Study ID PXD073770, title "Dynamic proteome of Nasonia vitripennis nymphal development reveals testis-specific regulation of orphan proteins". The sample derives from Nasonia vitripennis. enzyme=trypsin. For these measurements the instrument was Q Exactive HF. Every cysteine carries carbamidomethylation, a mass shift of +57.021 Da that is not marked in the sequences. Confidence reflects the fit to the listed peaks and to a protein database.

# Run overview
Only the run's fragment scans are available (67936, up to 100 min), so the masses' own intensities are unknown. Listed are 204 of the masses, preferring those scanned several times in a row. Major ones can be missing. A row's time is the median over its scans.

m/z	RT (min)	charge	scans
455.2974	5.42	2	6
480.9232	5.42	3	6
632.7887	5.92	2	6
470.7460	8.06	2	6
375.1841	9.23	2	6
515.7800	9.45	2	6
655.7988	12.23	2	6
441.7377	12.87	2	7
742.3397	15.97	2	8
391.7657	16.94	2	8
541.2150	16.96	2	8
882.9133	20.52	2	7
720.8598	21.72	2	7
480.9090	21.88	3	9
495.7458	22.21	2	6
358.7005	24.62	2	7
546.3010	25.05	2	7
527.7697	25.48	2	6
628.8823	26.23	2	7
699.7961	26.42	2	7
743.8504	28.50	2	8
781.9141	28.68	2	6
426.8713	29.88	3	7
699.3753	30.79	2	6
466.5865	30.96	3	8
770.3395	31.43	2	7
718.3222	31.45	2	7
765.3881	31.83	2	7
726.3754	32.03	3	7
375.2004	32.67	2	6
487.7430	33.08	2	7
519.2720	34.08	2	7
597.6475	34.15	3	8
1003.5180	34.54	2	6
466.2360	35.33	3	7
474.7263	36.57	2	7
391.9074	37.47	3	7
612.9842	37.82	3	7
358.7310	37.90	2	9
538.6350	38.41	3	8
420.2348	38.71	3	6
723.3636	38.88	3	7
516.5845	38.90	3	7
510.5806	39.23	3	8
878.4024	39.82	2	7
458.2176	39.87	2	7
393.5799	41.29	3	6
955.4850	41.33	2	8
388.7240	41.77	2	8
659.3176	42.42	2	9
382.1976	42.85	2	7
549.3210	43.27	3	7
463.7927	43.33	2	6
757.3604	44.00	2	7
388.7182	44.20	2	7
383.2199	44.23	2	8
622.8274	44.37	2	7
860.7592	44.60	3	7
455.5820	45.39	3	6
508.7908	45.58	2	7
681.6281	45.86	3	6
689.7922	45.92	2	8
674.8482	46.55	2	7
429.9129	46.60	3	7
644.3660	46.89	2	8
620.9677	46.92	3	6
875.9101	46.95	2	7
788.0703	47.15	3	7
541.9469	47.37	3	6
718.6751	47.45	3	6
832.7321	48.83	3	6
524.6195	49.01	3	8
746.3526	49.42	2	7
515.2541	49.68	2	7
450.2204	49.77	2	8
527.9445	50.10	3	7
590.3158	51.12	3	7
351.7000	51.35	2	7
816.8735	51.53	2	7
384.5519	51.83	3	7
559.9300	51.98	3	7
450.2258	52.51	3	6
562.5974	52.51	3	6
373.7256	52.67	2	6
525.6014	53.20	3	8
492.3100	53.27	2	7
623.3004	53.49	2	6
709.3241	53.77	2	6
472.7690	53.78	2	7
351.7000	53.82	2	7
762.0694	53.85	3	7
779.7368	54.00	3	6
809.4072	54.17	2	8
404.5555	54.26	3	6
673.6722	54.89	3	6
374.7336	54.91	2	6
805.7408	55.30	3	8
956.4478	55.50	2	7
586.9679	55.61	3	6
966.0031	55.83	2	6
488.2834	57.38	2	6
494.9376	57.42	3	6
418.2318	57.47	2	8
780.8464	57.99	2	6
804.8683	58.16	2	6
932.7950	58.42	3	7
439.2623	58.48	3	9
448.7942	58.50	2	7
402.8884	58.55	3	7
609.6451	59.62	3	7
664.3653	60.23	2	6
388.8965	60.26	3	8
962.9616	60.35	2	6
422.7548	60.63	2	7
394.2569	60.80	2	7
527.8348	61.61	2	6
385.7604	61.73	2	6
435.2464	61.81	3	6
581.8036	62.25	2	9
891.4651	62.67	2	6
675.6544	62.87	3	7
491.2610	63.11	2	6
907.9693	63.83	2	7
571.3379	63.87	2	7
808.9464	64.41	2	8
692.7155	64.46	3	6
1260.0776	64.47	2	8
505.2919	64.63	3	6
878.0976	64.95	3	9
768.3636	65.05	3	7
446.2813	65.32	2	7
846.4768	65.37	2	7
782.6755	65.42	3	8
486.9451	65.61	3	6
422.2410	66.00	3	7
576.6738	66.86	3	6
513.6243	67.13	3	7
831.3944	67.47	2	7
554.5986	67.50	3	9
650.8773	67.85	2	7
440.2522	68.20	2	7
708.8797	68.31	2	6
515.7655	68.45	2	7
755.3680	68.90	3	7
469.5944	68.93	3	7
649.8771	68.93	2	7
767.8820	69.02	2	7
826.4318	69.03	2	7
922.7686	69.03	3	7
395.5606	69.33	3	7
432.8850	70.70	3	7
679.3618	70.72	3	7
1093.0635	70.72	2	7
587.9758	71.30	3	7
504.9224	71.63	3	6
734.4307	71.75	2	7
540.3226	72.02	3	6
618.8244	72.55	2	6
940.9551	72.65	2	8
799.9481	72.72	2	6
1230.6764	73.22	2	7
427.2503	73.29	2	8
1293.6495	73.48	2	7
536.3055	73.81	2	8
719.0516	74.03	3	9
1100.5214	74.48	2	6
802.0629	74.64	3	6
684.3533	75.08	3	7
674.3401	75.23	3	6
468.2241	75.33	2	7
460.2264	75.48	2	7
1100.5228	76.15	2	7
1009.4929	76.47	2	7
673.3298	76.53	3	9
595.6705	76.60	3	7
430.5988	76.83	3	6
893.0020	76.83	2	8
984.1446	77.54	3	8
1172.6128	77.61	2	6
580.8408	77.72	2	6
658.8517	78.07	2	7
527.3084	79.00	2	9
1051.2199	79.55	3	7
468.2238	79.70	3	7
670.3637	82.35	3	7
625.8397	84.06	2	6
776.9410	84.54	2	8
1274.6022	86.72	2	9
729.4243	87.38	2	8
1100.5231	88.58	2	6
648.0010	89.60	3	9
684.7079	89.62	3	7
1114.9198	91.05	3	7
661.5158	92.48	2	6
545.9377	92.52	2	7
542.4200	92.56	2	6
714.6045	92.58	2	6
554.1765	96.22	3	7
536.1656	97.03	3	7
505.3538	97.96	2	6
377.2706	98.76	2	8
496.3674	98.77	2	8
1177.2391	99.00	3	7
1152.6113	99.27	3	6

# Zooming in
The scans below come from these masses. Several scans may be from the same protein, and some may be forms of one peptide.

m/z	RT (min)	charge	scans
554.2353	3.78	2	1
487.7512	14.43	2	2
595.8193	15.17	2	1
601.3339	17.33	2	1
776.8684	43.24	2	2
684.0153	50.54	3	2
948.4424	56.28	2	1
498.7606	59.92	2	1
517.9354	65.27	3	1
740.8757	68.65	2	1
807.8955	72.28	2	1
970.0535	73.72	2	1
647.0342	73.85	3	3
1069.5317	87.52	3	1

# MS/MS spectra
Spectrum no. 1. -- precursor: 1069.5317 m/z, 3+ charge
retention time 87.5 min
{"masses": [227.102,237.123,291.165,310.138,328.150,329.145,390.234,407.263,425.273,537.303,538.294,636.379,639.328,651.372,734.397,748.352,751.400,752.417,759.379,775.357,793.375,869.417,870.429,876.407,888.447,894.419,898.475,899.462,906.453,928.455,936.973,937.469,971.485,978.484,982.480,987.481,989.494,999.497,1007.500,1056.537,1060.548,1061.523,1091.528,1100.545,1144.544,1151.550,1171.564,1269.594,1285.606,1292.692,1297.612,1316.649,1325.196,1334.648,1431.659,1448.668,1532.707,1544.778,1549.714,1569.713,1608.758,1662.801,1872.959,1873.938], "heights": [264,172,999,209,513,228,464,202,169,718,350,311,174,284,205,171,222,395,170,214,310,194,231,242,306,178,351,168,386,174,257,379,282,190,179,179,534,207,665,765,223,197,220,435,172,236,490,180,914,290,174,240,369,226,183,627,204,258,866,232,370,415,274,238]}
Sequences that fit:
#1 FTSSEQLLTPETPILTYNDGTFDVFVSGK [99%]
Marked peaks: 291.17 is y3, 1285.61 is y12, 1549.71 is y14, 1056.54 is y10, 537.30 is y5, 1007.50 is b9, 1448.67 is y13, 989.49 is b9-H2O, 328.15 is internal TPE, 1171.56 is y11, 390.23 is y4, 1100.55 is y20^2, 1662.80 is y15, 906.45 is b8, 937.47 is y17^2 iso1, 898.48 is y8, 636.38 is y6, 793.38 is b7, 888.45 is y16^2, 651.37 is internal PETPIL, 1872.96 is y17, 227.10 is internal PE, 1544.78 is b14, 936.97 is y17^2, 1316.65 is b12-H2O, 1334.65 is b12, 751.40 is y7, 1091.53 is y20-H2O^2, 775.36 is y14^2, 310.14 is internal TPE-H2O, 1532.71 is y14-NH3, 978.48 is y18-H2O^2, 1431.66 is y13-NH3, 982.48 is y9-NH3, 987.48 is y18^2, 928.46 is y17-NH3^2, 425.27 is internal LLTP

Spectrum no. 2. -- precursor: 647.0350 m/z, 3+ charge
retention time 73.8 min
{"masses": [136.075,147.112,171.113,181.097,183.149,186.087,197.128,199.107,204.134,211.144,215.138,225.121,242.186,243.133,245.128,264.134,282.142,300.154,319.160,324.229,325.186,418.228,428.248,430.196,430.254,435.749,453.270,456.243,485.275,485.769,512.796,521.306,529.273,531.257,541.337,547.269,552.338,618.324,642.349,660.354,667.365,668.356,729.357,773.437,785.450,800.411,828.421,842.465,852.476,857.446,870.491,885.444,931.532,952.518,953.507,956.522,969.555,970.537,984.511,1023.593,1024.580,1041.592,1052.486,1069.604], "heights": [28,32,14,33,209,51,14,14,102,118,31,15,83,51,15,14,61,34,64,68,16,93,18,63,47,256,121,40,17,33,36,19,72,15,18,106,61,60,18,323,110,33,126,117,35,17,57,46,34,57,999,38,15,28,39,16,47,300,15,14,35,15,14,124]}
Sequences that fit:
#1 IKPTTPFGQVPILEVDGK [99%]
Marked peaks: 870.49 is y8, 660.35 is y6, 970.54 is b9, 435.75 is y8^2, 183.15 is internal PI-CO, 1069.60 is b10, 453.27 is internal PILE, 211.14 is internal PI, 773.44 is y7, 667.37 is internal PILEVD, 547.27 is y5, 204.13 is y2, 418.23 is y4, 242.19 is b2, 529.27 is internal PFGQV, 324.23 is internal PIL, 319.16 is y3, 282.14 is internal PTT-H2O, 552.34 is internal PILEV, 186.09 is internal GQ, 243.13 is internal LE, 969.56 is y9, 842.47 is b8, 953.51 is b9-NH3, 785.45 is b7, 852.48 is y8-H2O, 300.15 is internal PTT, 181.10 is internal PT-H2O, 485.77 is b9^2, 147.11 is y1, 215.14 is internal LE-CO, 952.52 is b9-H2O, 428.25 is internal KPTT, 642.35 is y6-H2O, 541.34 is b5, 325.19 is internal QVP, 245.13 is internal PF, 225.12 is internal LE-H2O, 199.11 is internal PT, 171.11 is internal PT-CO, 197.13 is internal VP

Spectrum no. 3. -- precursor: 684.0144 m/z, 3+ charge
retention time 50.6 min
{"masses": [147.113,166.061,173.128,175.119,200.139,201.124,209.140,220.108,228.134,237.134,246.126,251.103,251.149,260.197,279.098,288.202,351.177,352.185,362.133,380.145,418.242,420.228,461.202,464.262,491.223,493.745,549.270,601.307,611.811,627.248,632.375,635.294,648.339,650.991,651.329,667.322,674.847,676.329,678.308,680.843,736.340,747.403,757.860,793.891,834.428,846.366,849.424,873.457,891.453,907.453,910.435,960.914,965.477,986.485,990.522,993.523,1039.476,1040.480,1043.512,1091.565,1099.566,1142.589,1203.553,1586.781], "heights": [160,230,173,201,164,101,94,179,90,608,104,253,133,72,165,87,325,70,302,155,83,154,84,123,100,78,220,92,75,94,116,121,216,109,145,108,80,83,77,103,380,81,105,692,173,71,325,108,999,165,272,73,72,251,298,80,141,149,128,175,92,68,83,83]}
Sequences that fit:
#1 VHNLPEGGFLHLTTQCAR [99%]
Marked peaks: 793.89 is y14^2, 237.13 is b2, 736.34 is y6, 351.18 is b3, 849.42 is y7, 986.49 is y8, 175.12 is y1, 907.45 is y16^2, 651.33 is y17^3 iso1, 464.26 is b4, 635.29 is y5, 650.99 is y17^3, 680.84 is y12^2, 209.14 is a2, 1099.57 is y9, 601.31 is b11^2, 1586.78 is y14, 493.75 is y8^2
Further peaks fit a co-eluting peptide: KDKEQGCYEDFVECLK [z=3] - 147.11 is y1, 260.20 is y2, 420.23 is y3, 549.27 is y4, 648.34 is y5, 910.44 is y7, 1039.48 is y8

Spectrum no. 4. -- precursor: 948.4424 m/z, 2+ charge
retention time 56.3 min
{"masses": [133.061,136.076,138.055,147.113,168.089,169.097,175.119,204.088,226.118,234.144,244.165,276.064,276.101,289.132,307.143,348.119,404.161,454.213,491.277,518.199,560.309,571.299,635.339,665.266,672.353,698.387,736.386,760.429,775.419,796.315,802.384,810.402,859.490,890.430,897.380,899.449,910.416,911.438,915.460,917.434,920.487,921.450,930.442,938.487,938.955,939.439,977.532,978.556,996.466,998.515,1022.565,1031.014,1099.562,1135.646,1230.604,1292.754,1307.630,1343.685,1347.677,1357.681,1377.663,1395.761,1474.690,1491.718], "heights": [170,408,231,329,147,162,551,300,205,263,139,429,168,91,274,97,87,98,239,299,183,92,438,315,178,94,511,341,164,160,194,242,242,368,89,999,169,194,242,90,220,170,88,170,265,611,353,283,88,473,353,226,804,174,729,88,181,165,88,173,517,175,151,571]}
Sequences that fit: no peptide assigned

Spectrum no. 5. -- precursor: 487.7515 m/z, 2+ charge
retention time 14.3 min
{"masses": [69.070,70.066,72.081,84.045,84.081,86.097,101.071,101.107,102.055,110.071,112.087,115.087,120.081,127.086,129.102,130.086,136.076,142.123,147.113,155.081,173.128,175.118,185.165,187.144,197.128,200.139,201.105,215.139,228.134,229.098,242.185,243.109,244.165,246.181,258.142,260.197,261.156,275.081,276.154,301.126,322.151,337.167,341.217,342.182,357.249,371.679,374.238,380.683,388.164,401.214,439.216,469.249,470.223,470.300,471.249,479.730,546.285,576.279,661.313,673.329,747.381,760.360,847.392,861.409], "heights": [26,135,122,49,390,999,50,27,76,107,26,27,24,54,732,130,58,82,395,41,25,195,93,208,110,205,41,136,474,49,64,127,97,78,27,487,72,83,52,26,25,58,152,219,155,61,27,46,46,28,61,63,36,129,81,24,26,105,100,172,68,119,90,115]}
Sequences that fit:
#1 ITSPHYEK [99%]
Marked peaks: 86.10 is imm L/I, 129.10 is y1-H2O, 147.11 is y1, 84.08 is imm K-NH3, 187.14 is a2, 673.33 is y5, 215.14 is b2, 70.07 is imm P, 130.09 is y1-NH3, 760.36 is y6, 861.41 is y7, 197.13 is b2-H2O, 110.07 is imm H, 576.28 is y4, 102.06 is imm E, 439.22 is y3, 371.68 is y6-H2O^2, 337.17 is y5^2, 136.08 is imm Y, 276.15 is y2, 84.05 is imm E-H2O, 380.68 is y6^2, 101.11 is imm K, 258.14 is y2-H2O, 322.15 is internal SPH

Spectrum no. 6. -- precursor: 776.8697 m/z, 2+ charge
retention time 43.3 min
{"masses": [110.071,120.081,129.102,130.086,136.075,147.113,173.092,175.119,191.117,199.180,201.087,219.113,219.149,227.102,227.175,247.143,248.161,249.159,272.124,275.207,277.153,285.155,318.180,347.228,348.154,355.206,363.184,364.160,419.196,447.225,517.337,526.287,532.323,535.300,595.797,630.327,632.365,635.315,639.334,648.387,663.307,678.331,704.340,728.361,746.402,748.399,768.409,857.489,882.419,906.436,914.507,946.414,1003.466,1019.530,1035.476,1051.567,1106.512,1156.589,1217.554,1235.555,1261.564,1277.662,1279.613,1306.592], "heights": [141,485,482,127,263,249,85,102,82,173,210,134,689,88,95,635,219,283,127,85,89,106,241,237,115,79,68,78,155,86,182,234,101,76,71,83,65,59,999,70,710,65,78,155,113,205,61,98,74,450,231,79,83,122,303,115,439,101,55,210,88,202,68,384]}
Sequences that fit:
#1 VFAEAECNDGIVTK [99%]
Marked peaks: 219.15 is a2, 247.14 is b2, 120.08 is imm F, 129.10 is y1-H2O, 906.44 is y8, 1106.51 is y10, 1306.59 is y12, 1035.48 is y9, 147.11 is y1, 318.18 is b3, 347.23 is y3, 248.16 is y2, 1235.56 is y11, 201.09 is internal AE, 517.34 is y5, 219.11 is internal FA, 130.09 is y1-NH3, 272.12 is internal AEA, 348.15 is internal FAE, 746.40 is y7, 447.23 is b4, 173.09 is internal AE-CO, 191.12 is internal FA-CO, 632.37 is y6, 1217.55 is y11-H2O
Further peaks fit a co-eluting peptide: YLPEHGPLDAWKK [z=2] - 275.21 is y2, 277.15 is b2, 532.32 is y4, 857.49 is y7, 914.51 is y8, 1051.57 is y9, 1277.66 is y11, 1279.61 is b11

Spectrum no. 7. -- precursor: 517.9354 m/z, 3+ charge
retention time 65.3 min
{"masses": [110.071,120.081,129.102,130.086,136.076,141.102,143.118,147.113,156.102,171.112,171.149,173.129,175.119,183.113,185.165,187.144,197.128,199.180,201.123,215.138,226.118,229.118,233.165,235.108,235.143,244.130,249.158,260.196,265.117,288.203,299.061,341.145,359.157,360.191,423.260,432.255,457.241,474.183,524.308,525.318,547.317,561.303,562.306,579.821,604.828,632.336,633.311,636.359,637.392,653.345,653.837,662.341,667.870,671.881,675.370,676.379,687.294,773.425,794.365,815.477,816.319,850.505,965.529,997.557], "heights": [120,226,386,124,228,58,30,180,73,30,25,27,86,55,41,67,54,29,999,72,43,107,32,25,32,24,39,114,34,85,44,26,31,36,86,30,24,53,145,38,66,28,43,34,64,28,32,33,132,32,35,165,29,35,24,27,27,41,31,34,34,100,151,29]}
Sequences that fit:
#1 DIDDKDGGVLTYLK [99%]
Marked peaks: 201.12 is a2, 129.10 is y1-H2O, 136.08 is imm Y, 147.11 is y1, 662.34 is y12^2, 965.53 is y9, 524.31 is y4, 637.39 is y5, 130.09 is y1-NH3, 260.20 is y2, 229.12 is b2, 850.51 is y8, 423.26 is y3, 215.14 is internal LT, 187.14 is internal LT-CO, 547.32 is y10^2, 604.83 is y11^2, 197.13 is internal LT-H2O, 474.18 is internal DDKD, 265.12 is internal TY, 359.16 is internal DDK, 244.13 is internal DK

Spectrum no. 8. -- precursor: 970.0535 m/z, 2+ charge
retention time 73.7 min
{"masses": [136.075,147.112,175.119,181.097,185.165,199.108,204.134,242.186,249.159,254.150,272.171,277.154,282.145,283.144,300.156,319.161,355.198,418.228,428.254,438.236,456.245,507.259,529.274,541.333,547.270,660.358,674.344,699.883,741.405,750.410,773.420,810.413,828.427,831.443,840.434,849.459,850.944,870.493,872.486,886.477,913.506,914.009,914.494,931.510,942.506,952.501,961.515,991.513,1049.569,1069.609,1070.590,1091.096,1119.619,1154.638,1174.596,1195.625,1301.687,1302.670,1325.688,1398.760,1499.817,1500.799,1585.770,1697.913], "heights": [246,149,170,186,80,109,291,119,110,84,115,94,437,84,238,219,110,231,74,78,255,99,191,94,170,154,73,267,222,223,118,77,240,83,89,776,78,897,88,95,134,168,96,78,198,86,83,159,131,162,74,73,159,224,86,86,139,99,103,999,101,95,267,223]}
Same neutral mass as scan 2, at another charge and at about the same time. The peaks in common include that scan's b10, y1, y2, y3, y4, y5, y6 and y8.
Sequences that fit:
#1 IKPTTPFGQVPILEVDGK [99%]
Marked peaks: 1398.76 is y13, 870.49 is y8, 849.46 is y16^2, 282.15 is internal PTT-H2O, 204.13 is y2, 699.88 is y13^2, 300.16 is internal PTT, 418.23 is y4, 1154.64 is y11, 1697.91 is y16, 750.41 is y14^2, 741.41 is y14-H2O^2, 319.16 is y3, 529.27 is internal PFGQV, 181.10 is internal PT-H2O, 547.27 is y5, 914.01 is y17^2 iso1, 1069.61 is b10, 660.36 is y6, 147.11 is y1, 913.51 is y17^2, 242.19 is b2, 199.11 is internal PT, 1499.82 is y14, 541.33 is b5

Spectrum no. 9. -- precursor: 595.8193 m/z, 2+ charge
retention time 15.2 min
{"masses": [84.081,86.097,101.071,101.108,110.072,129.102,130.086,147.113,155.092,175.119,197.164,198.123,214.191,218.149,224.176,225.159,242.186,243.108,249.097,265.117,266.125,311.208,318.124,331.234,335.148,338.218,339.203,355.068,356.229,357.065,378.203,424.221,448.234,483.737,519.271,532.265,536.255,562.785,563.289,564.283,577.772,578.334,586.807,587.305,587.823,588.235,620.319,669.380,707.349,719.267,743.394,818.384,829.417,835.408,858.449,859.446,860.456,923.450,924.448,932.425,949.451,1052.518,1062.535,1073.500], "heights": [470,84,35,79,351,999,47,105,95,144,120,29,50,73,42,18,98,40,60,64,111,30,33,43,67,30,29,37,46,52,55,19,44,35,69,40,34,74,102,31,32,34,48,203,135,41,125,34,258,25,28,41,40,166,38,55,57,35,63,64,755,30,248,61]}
Sequences that fit:
#1 KINQSTAICR [99%]
Marked peaks: 949.45 is y8, 84.08 is imm K-NH3, 707.35 is y6, 1062.54 is y9, 587.31 is precursor-NH3^2, 835.41 is y7, 175.12 is y1, 620.32 is y5, 242.19 is b2, 86.10 is imm L/I, 101.11 is a1, 519.27 is y4, 335.15 is y2, 932.43 is y8-NH3, 214.19 is a2, 586.81 is precursor-H2O^2, 356.23 is b3, 448.23 is y3, 224.18 is b2-H2O, 818.38 is y7-NH3, 243.11 is internal NQ, 101.07 is imm Q, 318.12 is y2-NH3, 338.22 is b3-H2O, 339.20 is b3-NH3, 225.16 is b2-NH3

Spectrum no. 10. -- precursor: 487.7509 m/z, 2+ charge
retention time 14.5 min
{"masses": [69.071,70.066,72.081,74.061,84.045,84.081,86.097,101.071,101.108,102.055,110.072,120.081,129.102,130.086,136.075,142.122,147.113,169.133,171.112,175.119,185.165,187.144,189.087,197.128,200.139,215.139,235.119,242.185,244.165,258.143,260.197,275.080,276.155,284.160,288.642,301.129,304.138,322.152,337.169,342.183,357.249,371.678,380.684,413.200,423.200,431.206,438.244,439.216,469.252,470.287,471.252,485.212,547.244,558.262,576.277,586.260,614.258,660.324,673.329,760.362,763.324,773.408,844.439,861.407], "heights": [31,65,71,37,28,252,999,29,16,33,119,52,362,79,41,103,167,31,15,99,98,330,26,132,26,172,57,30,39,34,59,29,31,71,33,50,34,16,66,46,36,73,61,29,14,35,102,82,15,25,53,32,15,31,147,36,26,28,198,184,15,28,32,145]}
The same precursor as scan 5 and at about the same time. Shared peaks include that scan's y2, y3, y4, y5, y5^2, y6, y6^2 and y7.
Sequences that fit:
#1 ITSPHYEK [99%]
Marked peaks: 86.10 is imm L/I, 129.10 is y1-H2O, 187.14 is a2, 84.08 is imm K-NH3, 673.33 is y5, 760.36 is y6, 215.14 is b2, 147.11 is y1, 576.28 is y4, 861.41 is y7, 197.13 is b2-H2O, 110.07 is imm H, 439.22 is y3, 130.09 is y1-NH3, 371.68 is y6-H2O^2, 284.16 is b3-H2O, 337.17 is y5^2, 70.07 is imm P, 380.68 is y6^2, 235.12 is internal PH, 301.13 is internal HY, 136.08 is imm Y, 74.06 is imm T, 431.21 is y7^2, 304.14 is internal SPH-H2O, 258.14 is y2-H2O, 102.06 is imm E, 288.64 is y4^2, 485.21 is internal SPHY, 276.16 is y2, 558.26 is y4-H2O, 84.05 is imm E-H2O, 189.09 is internal TS, 101.11 is imm K, 322.15 is internal SPH, 423.20 is internal TSPH

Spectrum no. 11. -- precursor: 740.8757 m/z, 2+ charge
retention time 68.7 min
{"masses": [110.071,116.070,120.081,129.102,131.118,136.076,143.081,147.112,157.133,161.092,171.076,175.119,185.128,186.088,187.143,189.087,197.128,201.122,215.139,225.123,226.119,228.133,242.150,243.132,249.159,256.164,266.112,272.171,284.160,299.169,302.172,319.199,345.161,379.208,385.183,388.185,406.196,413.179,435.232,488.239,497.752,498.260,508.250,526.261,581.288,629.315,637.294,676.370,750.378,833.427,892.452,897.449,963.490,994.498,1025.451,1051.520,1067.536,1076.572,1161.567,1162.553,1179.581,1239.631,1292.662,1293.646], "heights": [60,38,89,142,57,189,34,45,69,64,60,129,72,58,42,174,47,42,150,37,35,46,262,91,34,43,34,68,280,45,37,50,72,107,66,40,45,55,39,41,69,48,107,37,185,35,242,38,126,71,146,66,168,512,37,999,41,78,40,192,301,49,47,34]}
Sequences that fit:
#1 STIQGPFIEEGFR [99%]
Marked peaks: 1051.52 is y9, 994.50 is y8, 1179.58 is y10, 284.16 is b3-H2O, 242.15 is internal IQ, 637.29 is y5, 1162.55 is y10-NH3, 581.29 is y10-H2O^2, 189.09 is b2, 215.14 is internal TI, 175.12 is y1, 750.38 is y6, 379.21 is y3, 508.25 is y4, 120.08 is imm F, 497.75 is y8^2, 897.45 is y7, 161.09 is a2, 171.08 is b2-H2O, 186.09 is internal QG, 197.13 is internal TI-H2O, 1292.66 is y11, 299.17 is internal IQG, 187.14 is internal TI-CO, 1161.57 is y10-H2O, 526.26 is y9^2, 302.17 is b3
Further peaks fit a co-eluting peptide: ELYLASEQLYPR [z=2] - 243.13 is b2, 272.17 is y2, 406.20 is b3, 435.23 is y3, 892.45 is y7, 963.49 is y8, 1076.57 is y9, 1239.63 is y10

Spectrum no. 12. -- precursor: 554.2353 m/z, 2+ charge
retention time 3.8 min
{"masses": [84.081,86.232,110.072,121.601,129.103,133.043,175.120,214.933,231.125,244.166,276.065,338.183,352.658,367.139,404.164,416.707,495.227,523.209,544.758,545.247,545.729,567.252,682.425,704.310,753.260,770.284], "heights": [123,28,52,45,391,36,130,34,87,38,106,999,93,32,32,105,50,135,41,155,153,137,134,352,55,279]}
Sequences that fit:
#1 CDKHNDYR [99%]
Marked peaks: 338.18 is y2, 704.31 is y5, 770.28 is b6, 567.25 is y4, 523.21 is b4-H2O, 175.12 is y1, 84.08 is imm K-NH3, 276.07 is b2, 416.71 is y6^2, 352.66 is y5^2, 753.26 is b6-NH3, 110.07 is imm H, 495.23 is internal DKHN, 133.04 is a1, 404.16 is b3

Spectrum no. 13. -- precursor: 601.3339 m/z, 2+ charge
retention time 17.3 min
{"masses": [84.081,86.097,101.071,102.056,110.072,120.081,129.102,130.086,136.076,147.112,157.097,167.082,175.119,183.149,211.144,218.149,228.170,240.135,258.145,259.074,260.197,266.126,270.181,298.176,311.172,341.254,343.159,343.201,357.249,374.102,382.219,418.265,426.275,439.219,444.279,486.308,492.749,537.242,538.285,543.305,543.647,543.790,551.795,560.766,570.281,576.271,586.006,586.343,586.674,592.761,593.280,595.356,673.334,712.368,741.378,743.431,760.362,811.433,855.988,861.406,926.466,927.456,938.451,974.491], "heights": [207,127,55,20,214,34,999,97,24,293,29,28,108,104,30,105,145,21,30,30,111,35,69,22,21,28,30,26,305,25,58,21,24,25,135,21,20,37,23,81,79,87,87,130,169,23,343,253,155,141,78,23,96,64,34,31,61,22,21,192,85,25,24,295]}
Compared with scan 5, this peptide measures about 227.16 Da heavier. Recurring here: scan 5's y1, y3, y4, y5, y6 and y7.
Sequences that fit:
#1 VKITSPHYEK [99%]
Marked peaks: 129.10 is y1-H2O, 974.49 is y8, 147.11 is y1, 110.07 is imm H, 84.08 is imm K-NH3, 861.41 is y7, 228.17 is b2, 86.10 is imm L/I, 130.09 is y1-NH3, 673.33 is y5, 551.80 is y9^2, 760.36 is y6, 211.14 is b2-NH3, 258.15 is y2-H2O, 341.25 is b3, 439.22 is y3, 136.08 is imm Y, 576.27 is y4, 102.06 is imm E

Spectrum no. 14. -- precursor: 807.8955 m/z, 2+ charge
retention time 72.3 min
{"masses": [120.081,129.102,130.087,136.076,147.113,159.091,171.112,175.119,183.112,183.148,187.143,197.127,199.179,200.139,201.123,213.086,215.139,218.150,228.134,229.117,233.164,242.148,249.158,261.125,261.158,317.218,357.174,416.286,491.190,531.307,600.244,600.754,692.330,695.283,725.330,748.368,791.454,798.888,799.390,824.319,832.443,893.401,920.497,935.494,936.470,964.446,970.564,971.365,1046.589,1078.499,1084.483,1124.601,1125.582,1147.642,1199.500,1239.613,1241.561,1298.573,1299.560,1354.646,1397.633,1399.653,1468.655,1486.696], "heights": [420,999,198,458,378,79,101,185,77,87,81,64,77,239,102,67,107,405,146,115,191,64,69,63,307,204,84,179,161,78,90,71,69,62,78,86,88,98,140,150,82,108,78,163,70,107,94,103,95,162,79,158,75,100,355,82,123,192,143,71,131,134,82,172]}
Sequences that fit:
#1 KSCDGFEFLDVVAK [99%]
Marked peaks: 129.10 is y1-H2O, 120.08 is imm F, 218.15 is y2, 147.11 is y1, 1199.50 is b10, 261.16 is internal FL, 200.14 is y2-H2O, 317.22 is y3, 130.09 is y1-NH3, 1298.57 is b11, 233.16 is internal FL-CO, 416.29 is y4, 1486.70 is y13, 491.19 is b4, 1124.60 is y10, 824.32 is b7, 799.39 is precursor-NH3^2, 1399.65 is y12, 1397.63 is b12, 229.12 is internal LD, 201.12 is y2-NH3, 171.11 is internal VA, 798.89 is precursor-H2O^2, 600.24 is b10^2, 791.45 is y7, 1468.66 is b13, 1239.61 is y11, 1084.48 is b9, 531.31 is y5, 920.50 is y8, 695.28 is b6

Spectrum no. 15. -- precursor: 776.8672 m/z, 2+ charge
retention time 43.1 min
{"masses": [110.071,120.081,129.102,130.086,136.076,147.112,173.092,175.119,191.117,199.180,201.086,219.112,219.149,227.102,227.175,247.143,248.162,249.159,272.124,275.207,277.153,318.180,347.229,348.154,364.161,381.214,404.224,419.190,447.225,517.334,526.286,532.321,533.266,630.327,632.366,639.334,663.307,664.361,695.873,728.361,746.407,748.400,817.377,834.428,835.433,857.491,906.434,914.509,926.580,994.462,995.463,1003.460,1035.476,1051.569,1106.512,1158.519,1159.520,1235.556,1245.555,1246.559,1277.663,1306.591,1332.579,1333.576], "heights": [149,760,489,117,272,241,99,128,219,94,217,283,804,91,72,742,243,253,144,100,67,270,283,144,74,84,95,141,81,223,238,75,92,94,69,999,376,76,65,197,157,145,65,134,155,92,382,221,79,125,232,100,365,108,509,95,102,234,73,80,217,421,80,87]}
The same precursor as scan 6 and at about the same time. The peaks in common include scan 6's y5, y6, y7, y8, y9, y10, y11 and y12.
Sequences that fit:
#1 VFAEAECNDGIVTK [99%]
Marked peaks: 219.15 is a2, 120.08 is imm F, 247.14 is b2, 1106.51 is y10, 129.10 is y1-H2O, 1306.59 is y12, 906.43 is y8, 1035.48 is y9, 347.23 is y3, 219.11 is internal FA, 318.18 is b3, 248.16 is y2, 147.11 is y1, 1235.56 is y11, 517.33 is y5, 191.12 is internal FA-CO, 201.09 is internal AE, 746.41 is y7, 272.12 is internal AEA, 348.15 is internal FAE, 419.19 is internal FAEA, 130.09 is y1-NH3, 173.09 is internal AE-CO, 447.23 is b4, 632.37 is y6
Further peaks fit a co-eluting peptide: YLPEHGPLDAWKK [z=2] - 275.21 is y2, 277.15 is b2, 532.32 is y4, 857.49 is y7, 914.51 is y8, 1051.57 is y9, 1277.66 is y11

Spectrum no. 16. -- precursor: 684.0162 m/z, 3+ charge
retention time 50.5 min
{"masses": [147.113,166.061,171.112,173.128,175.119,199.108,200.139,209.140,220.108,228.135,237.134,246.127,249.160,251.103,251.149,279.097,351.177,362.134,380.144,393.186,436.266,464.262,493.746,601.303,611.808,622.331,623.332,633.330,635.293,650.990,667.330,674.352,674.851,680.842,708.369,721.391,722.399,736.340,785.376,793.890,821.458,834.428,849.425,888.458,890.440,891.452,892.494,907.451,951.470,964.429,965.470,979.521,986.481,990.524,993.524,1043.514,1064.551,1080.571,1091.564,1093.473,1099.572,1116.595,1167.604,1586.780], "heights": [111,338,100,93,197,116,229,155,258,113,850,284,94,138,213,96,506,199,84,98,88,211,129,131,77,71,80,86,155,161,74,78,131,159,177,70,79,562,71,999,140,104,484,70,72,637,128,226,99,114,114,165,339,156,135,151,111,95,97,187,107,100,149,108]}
The same precursor as scan 3 and at about the same time. Shared peaks include scan 3's y8, y8^2, y9, y12^2, y14, y14^2, y16^2 and y17^3.
Sequences that fit:
#1 VHNLPEGGFLHLTTQCAR [99%]
Marked peaks: 793.89 is y14^2, 237.13 is b2, 736.34 is y6, 351.18 is b3, 849.43 is y7, 986.48 is y8, 200.14 is internal NL-CO, 907.45 is y16^2, 251.15 is internal LH, 464.26 is b4, 175.12 is y1, 708.37 is b13^2, 650.99 is y17^3, 680.84 is y12^2, 209.14 is a2, 635.29 is y5, 601.30 is b11^2, 493.75 is y8^2, 228.14 is internal NL, 1064.55 is b10, 1586.78 is y14, 1099.57 is y9, 951.47 is b9, 436.27 is a4, 785.38 is y14-NH3^2
Further peaks fit a co-eluting peptide: TPSTSALYEQIR [z=2] - 199.11 is b2, 892.49 is y7, 979.52 is y8, 1080.57 is y9, 1167.60 is y10

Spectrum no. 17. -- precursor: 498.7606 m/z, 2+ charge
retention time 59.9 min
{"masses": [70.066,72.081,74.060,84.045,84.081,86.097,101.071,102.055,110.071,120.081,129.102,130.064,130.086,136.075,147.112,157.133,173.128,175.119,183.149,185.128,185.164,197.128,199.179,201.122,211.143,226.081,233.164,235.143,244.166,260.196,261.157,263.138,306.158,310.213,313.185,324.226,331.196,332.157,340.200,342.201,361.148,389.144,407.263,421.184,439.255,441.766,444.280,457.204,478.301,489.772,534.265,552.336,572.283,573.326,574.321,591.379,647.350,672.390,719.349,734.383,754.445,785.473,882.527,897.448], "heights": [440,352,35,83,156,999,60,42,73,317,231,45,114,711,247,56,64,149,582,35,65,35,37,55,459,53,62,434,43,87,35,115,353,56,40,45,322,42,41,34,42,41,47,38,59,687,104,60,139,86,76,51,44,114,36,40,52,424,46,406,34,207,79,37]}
Sequences that fit:
#1 VYSIIDMR [99%]
Marked peaks: 86.10 is imm L/I, 136.08 is imm Y, 235.14 is a2, 734.38 is y6, 306.16 is y2, 72.08 is imm V, 175.12 is y1, 263.14 is b2, 534.27 is y4, 647.35 is y5, 332.16 is b3-H2O, 421.18 is y3, 897.45 is y7, 342.20 is internal IID
Further peaks fit a co-eluting peptide: LPIVELPSK [z=2] - 147.11 is y1, 211.14 is b2, 324.23 is b3, 331.20 is y3, 444.28 is y4, 552.34 is b5, 672.39 is y6, 785.47 is y7, 882.53 is y8

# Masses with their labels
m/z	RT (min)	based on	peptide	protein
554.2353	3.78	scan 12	CDKHNDYR	Uncharacterized protein (A0A7M7GDS7)
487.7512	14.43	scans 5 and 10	ITSPHYEK	glutathione transferase (A0A7M6UDH8)
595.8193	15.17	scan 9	KINQSTAICR	glutathione transferase (A0A7M6UDH8)
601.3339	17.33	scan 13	VKITSPHYEK	glutathione transferase (A0A7M6UDH8)
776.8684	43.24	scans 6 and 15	VFAEAECNDGIVTK	Uncharacterized protein (A0A7M7GDS7)
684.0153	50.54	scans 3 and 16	VHNLPEGGFLHLTTQCAR	Uncharacterized protein (A0A7M7GDS7)
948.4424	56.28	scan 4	no label	-
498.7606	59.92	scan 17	VYSIIDMR	Uncharacterized protein (A0A7M7GDS7)
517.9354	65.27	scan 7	DIDDKDGGVLTYLK	Uncharacterized protein (A0A7M7GDS7)
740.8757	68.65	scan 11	STIQGPFIEEGFR	Uncharacterized protein (A0A7M7GDS7)
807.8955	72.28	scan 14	KSCDGFEFLDVVAK	Uncharacterized protein (A0A7M7GDS7)
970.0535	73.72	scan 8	IKPTTPFGQVPILEVDGK	glutathione transferase (A0A7M6UDH8)
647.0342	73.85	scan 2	IKPTTPFGQVPILEVDGK	glutathione transferase (A0A7M6UDH8)
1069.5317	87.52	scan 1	FTSSEQLLTPETPILTYNDGTFDVFVSGK	Uncharacterized protein (A0A7M7GDS7)

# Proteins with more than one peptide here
- Scans 1, 3, 6, 7, 11, 12, 14, 15, 16 and 17: 8 peptides of Uncharacterized protein (A0A7M7GDS7). These scans cover residues 22-35, 49-62, 119-139, 152-180, 316-341 and 387-400 of its 404 residues.
- Scans 2, 5, 8, 9, 10 and 13: 4 peptides of glutathione transferase (A0A7M6UDH8). These scans cover residues 42-69 and 100-109 of its 203 residues.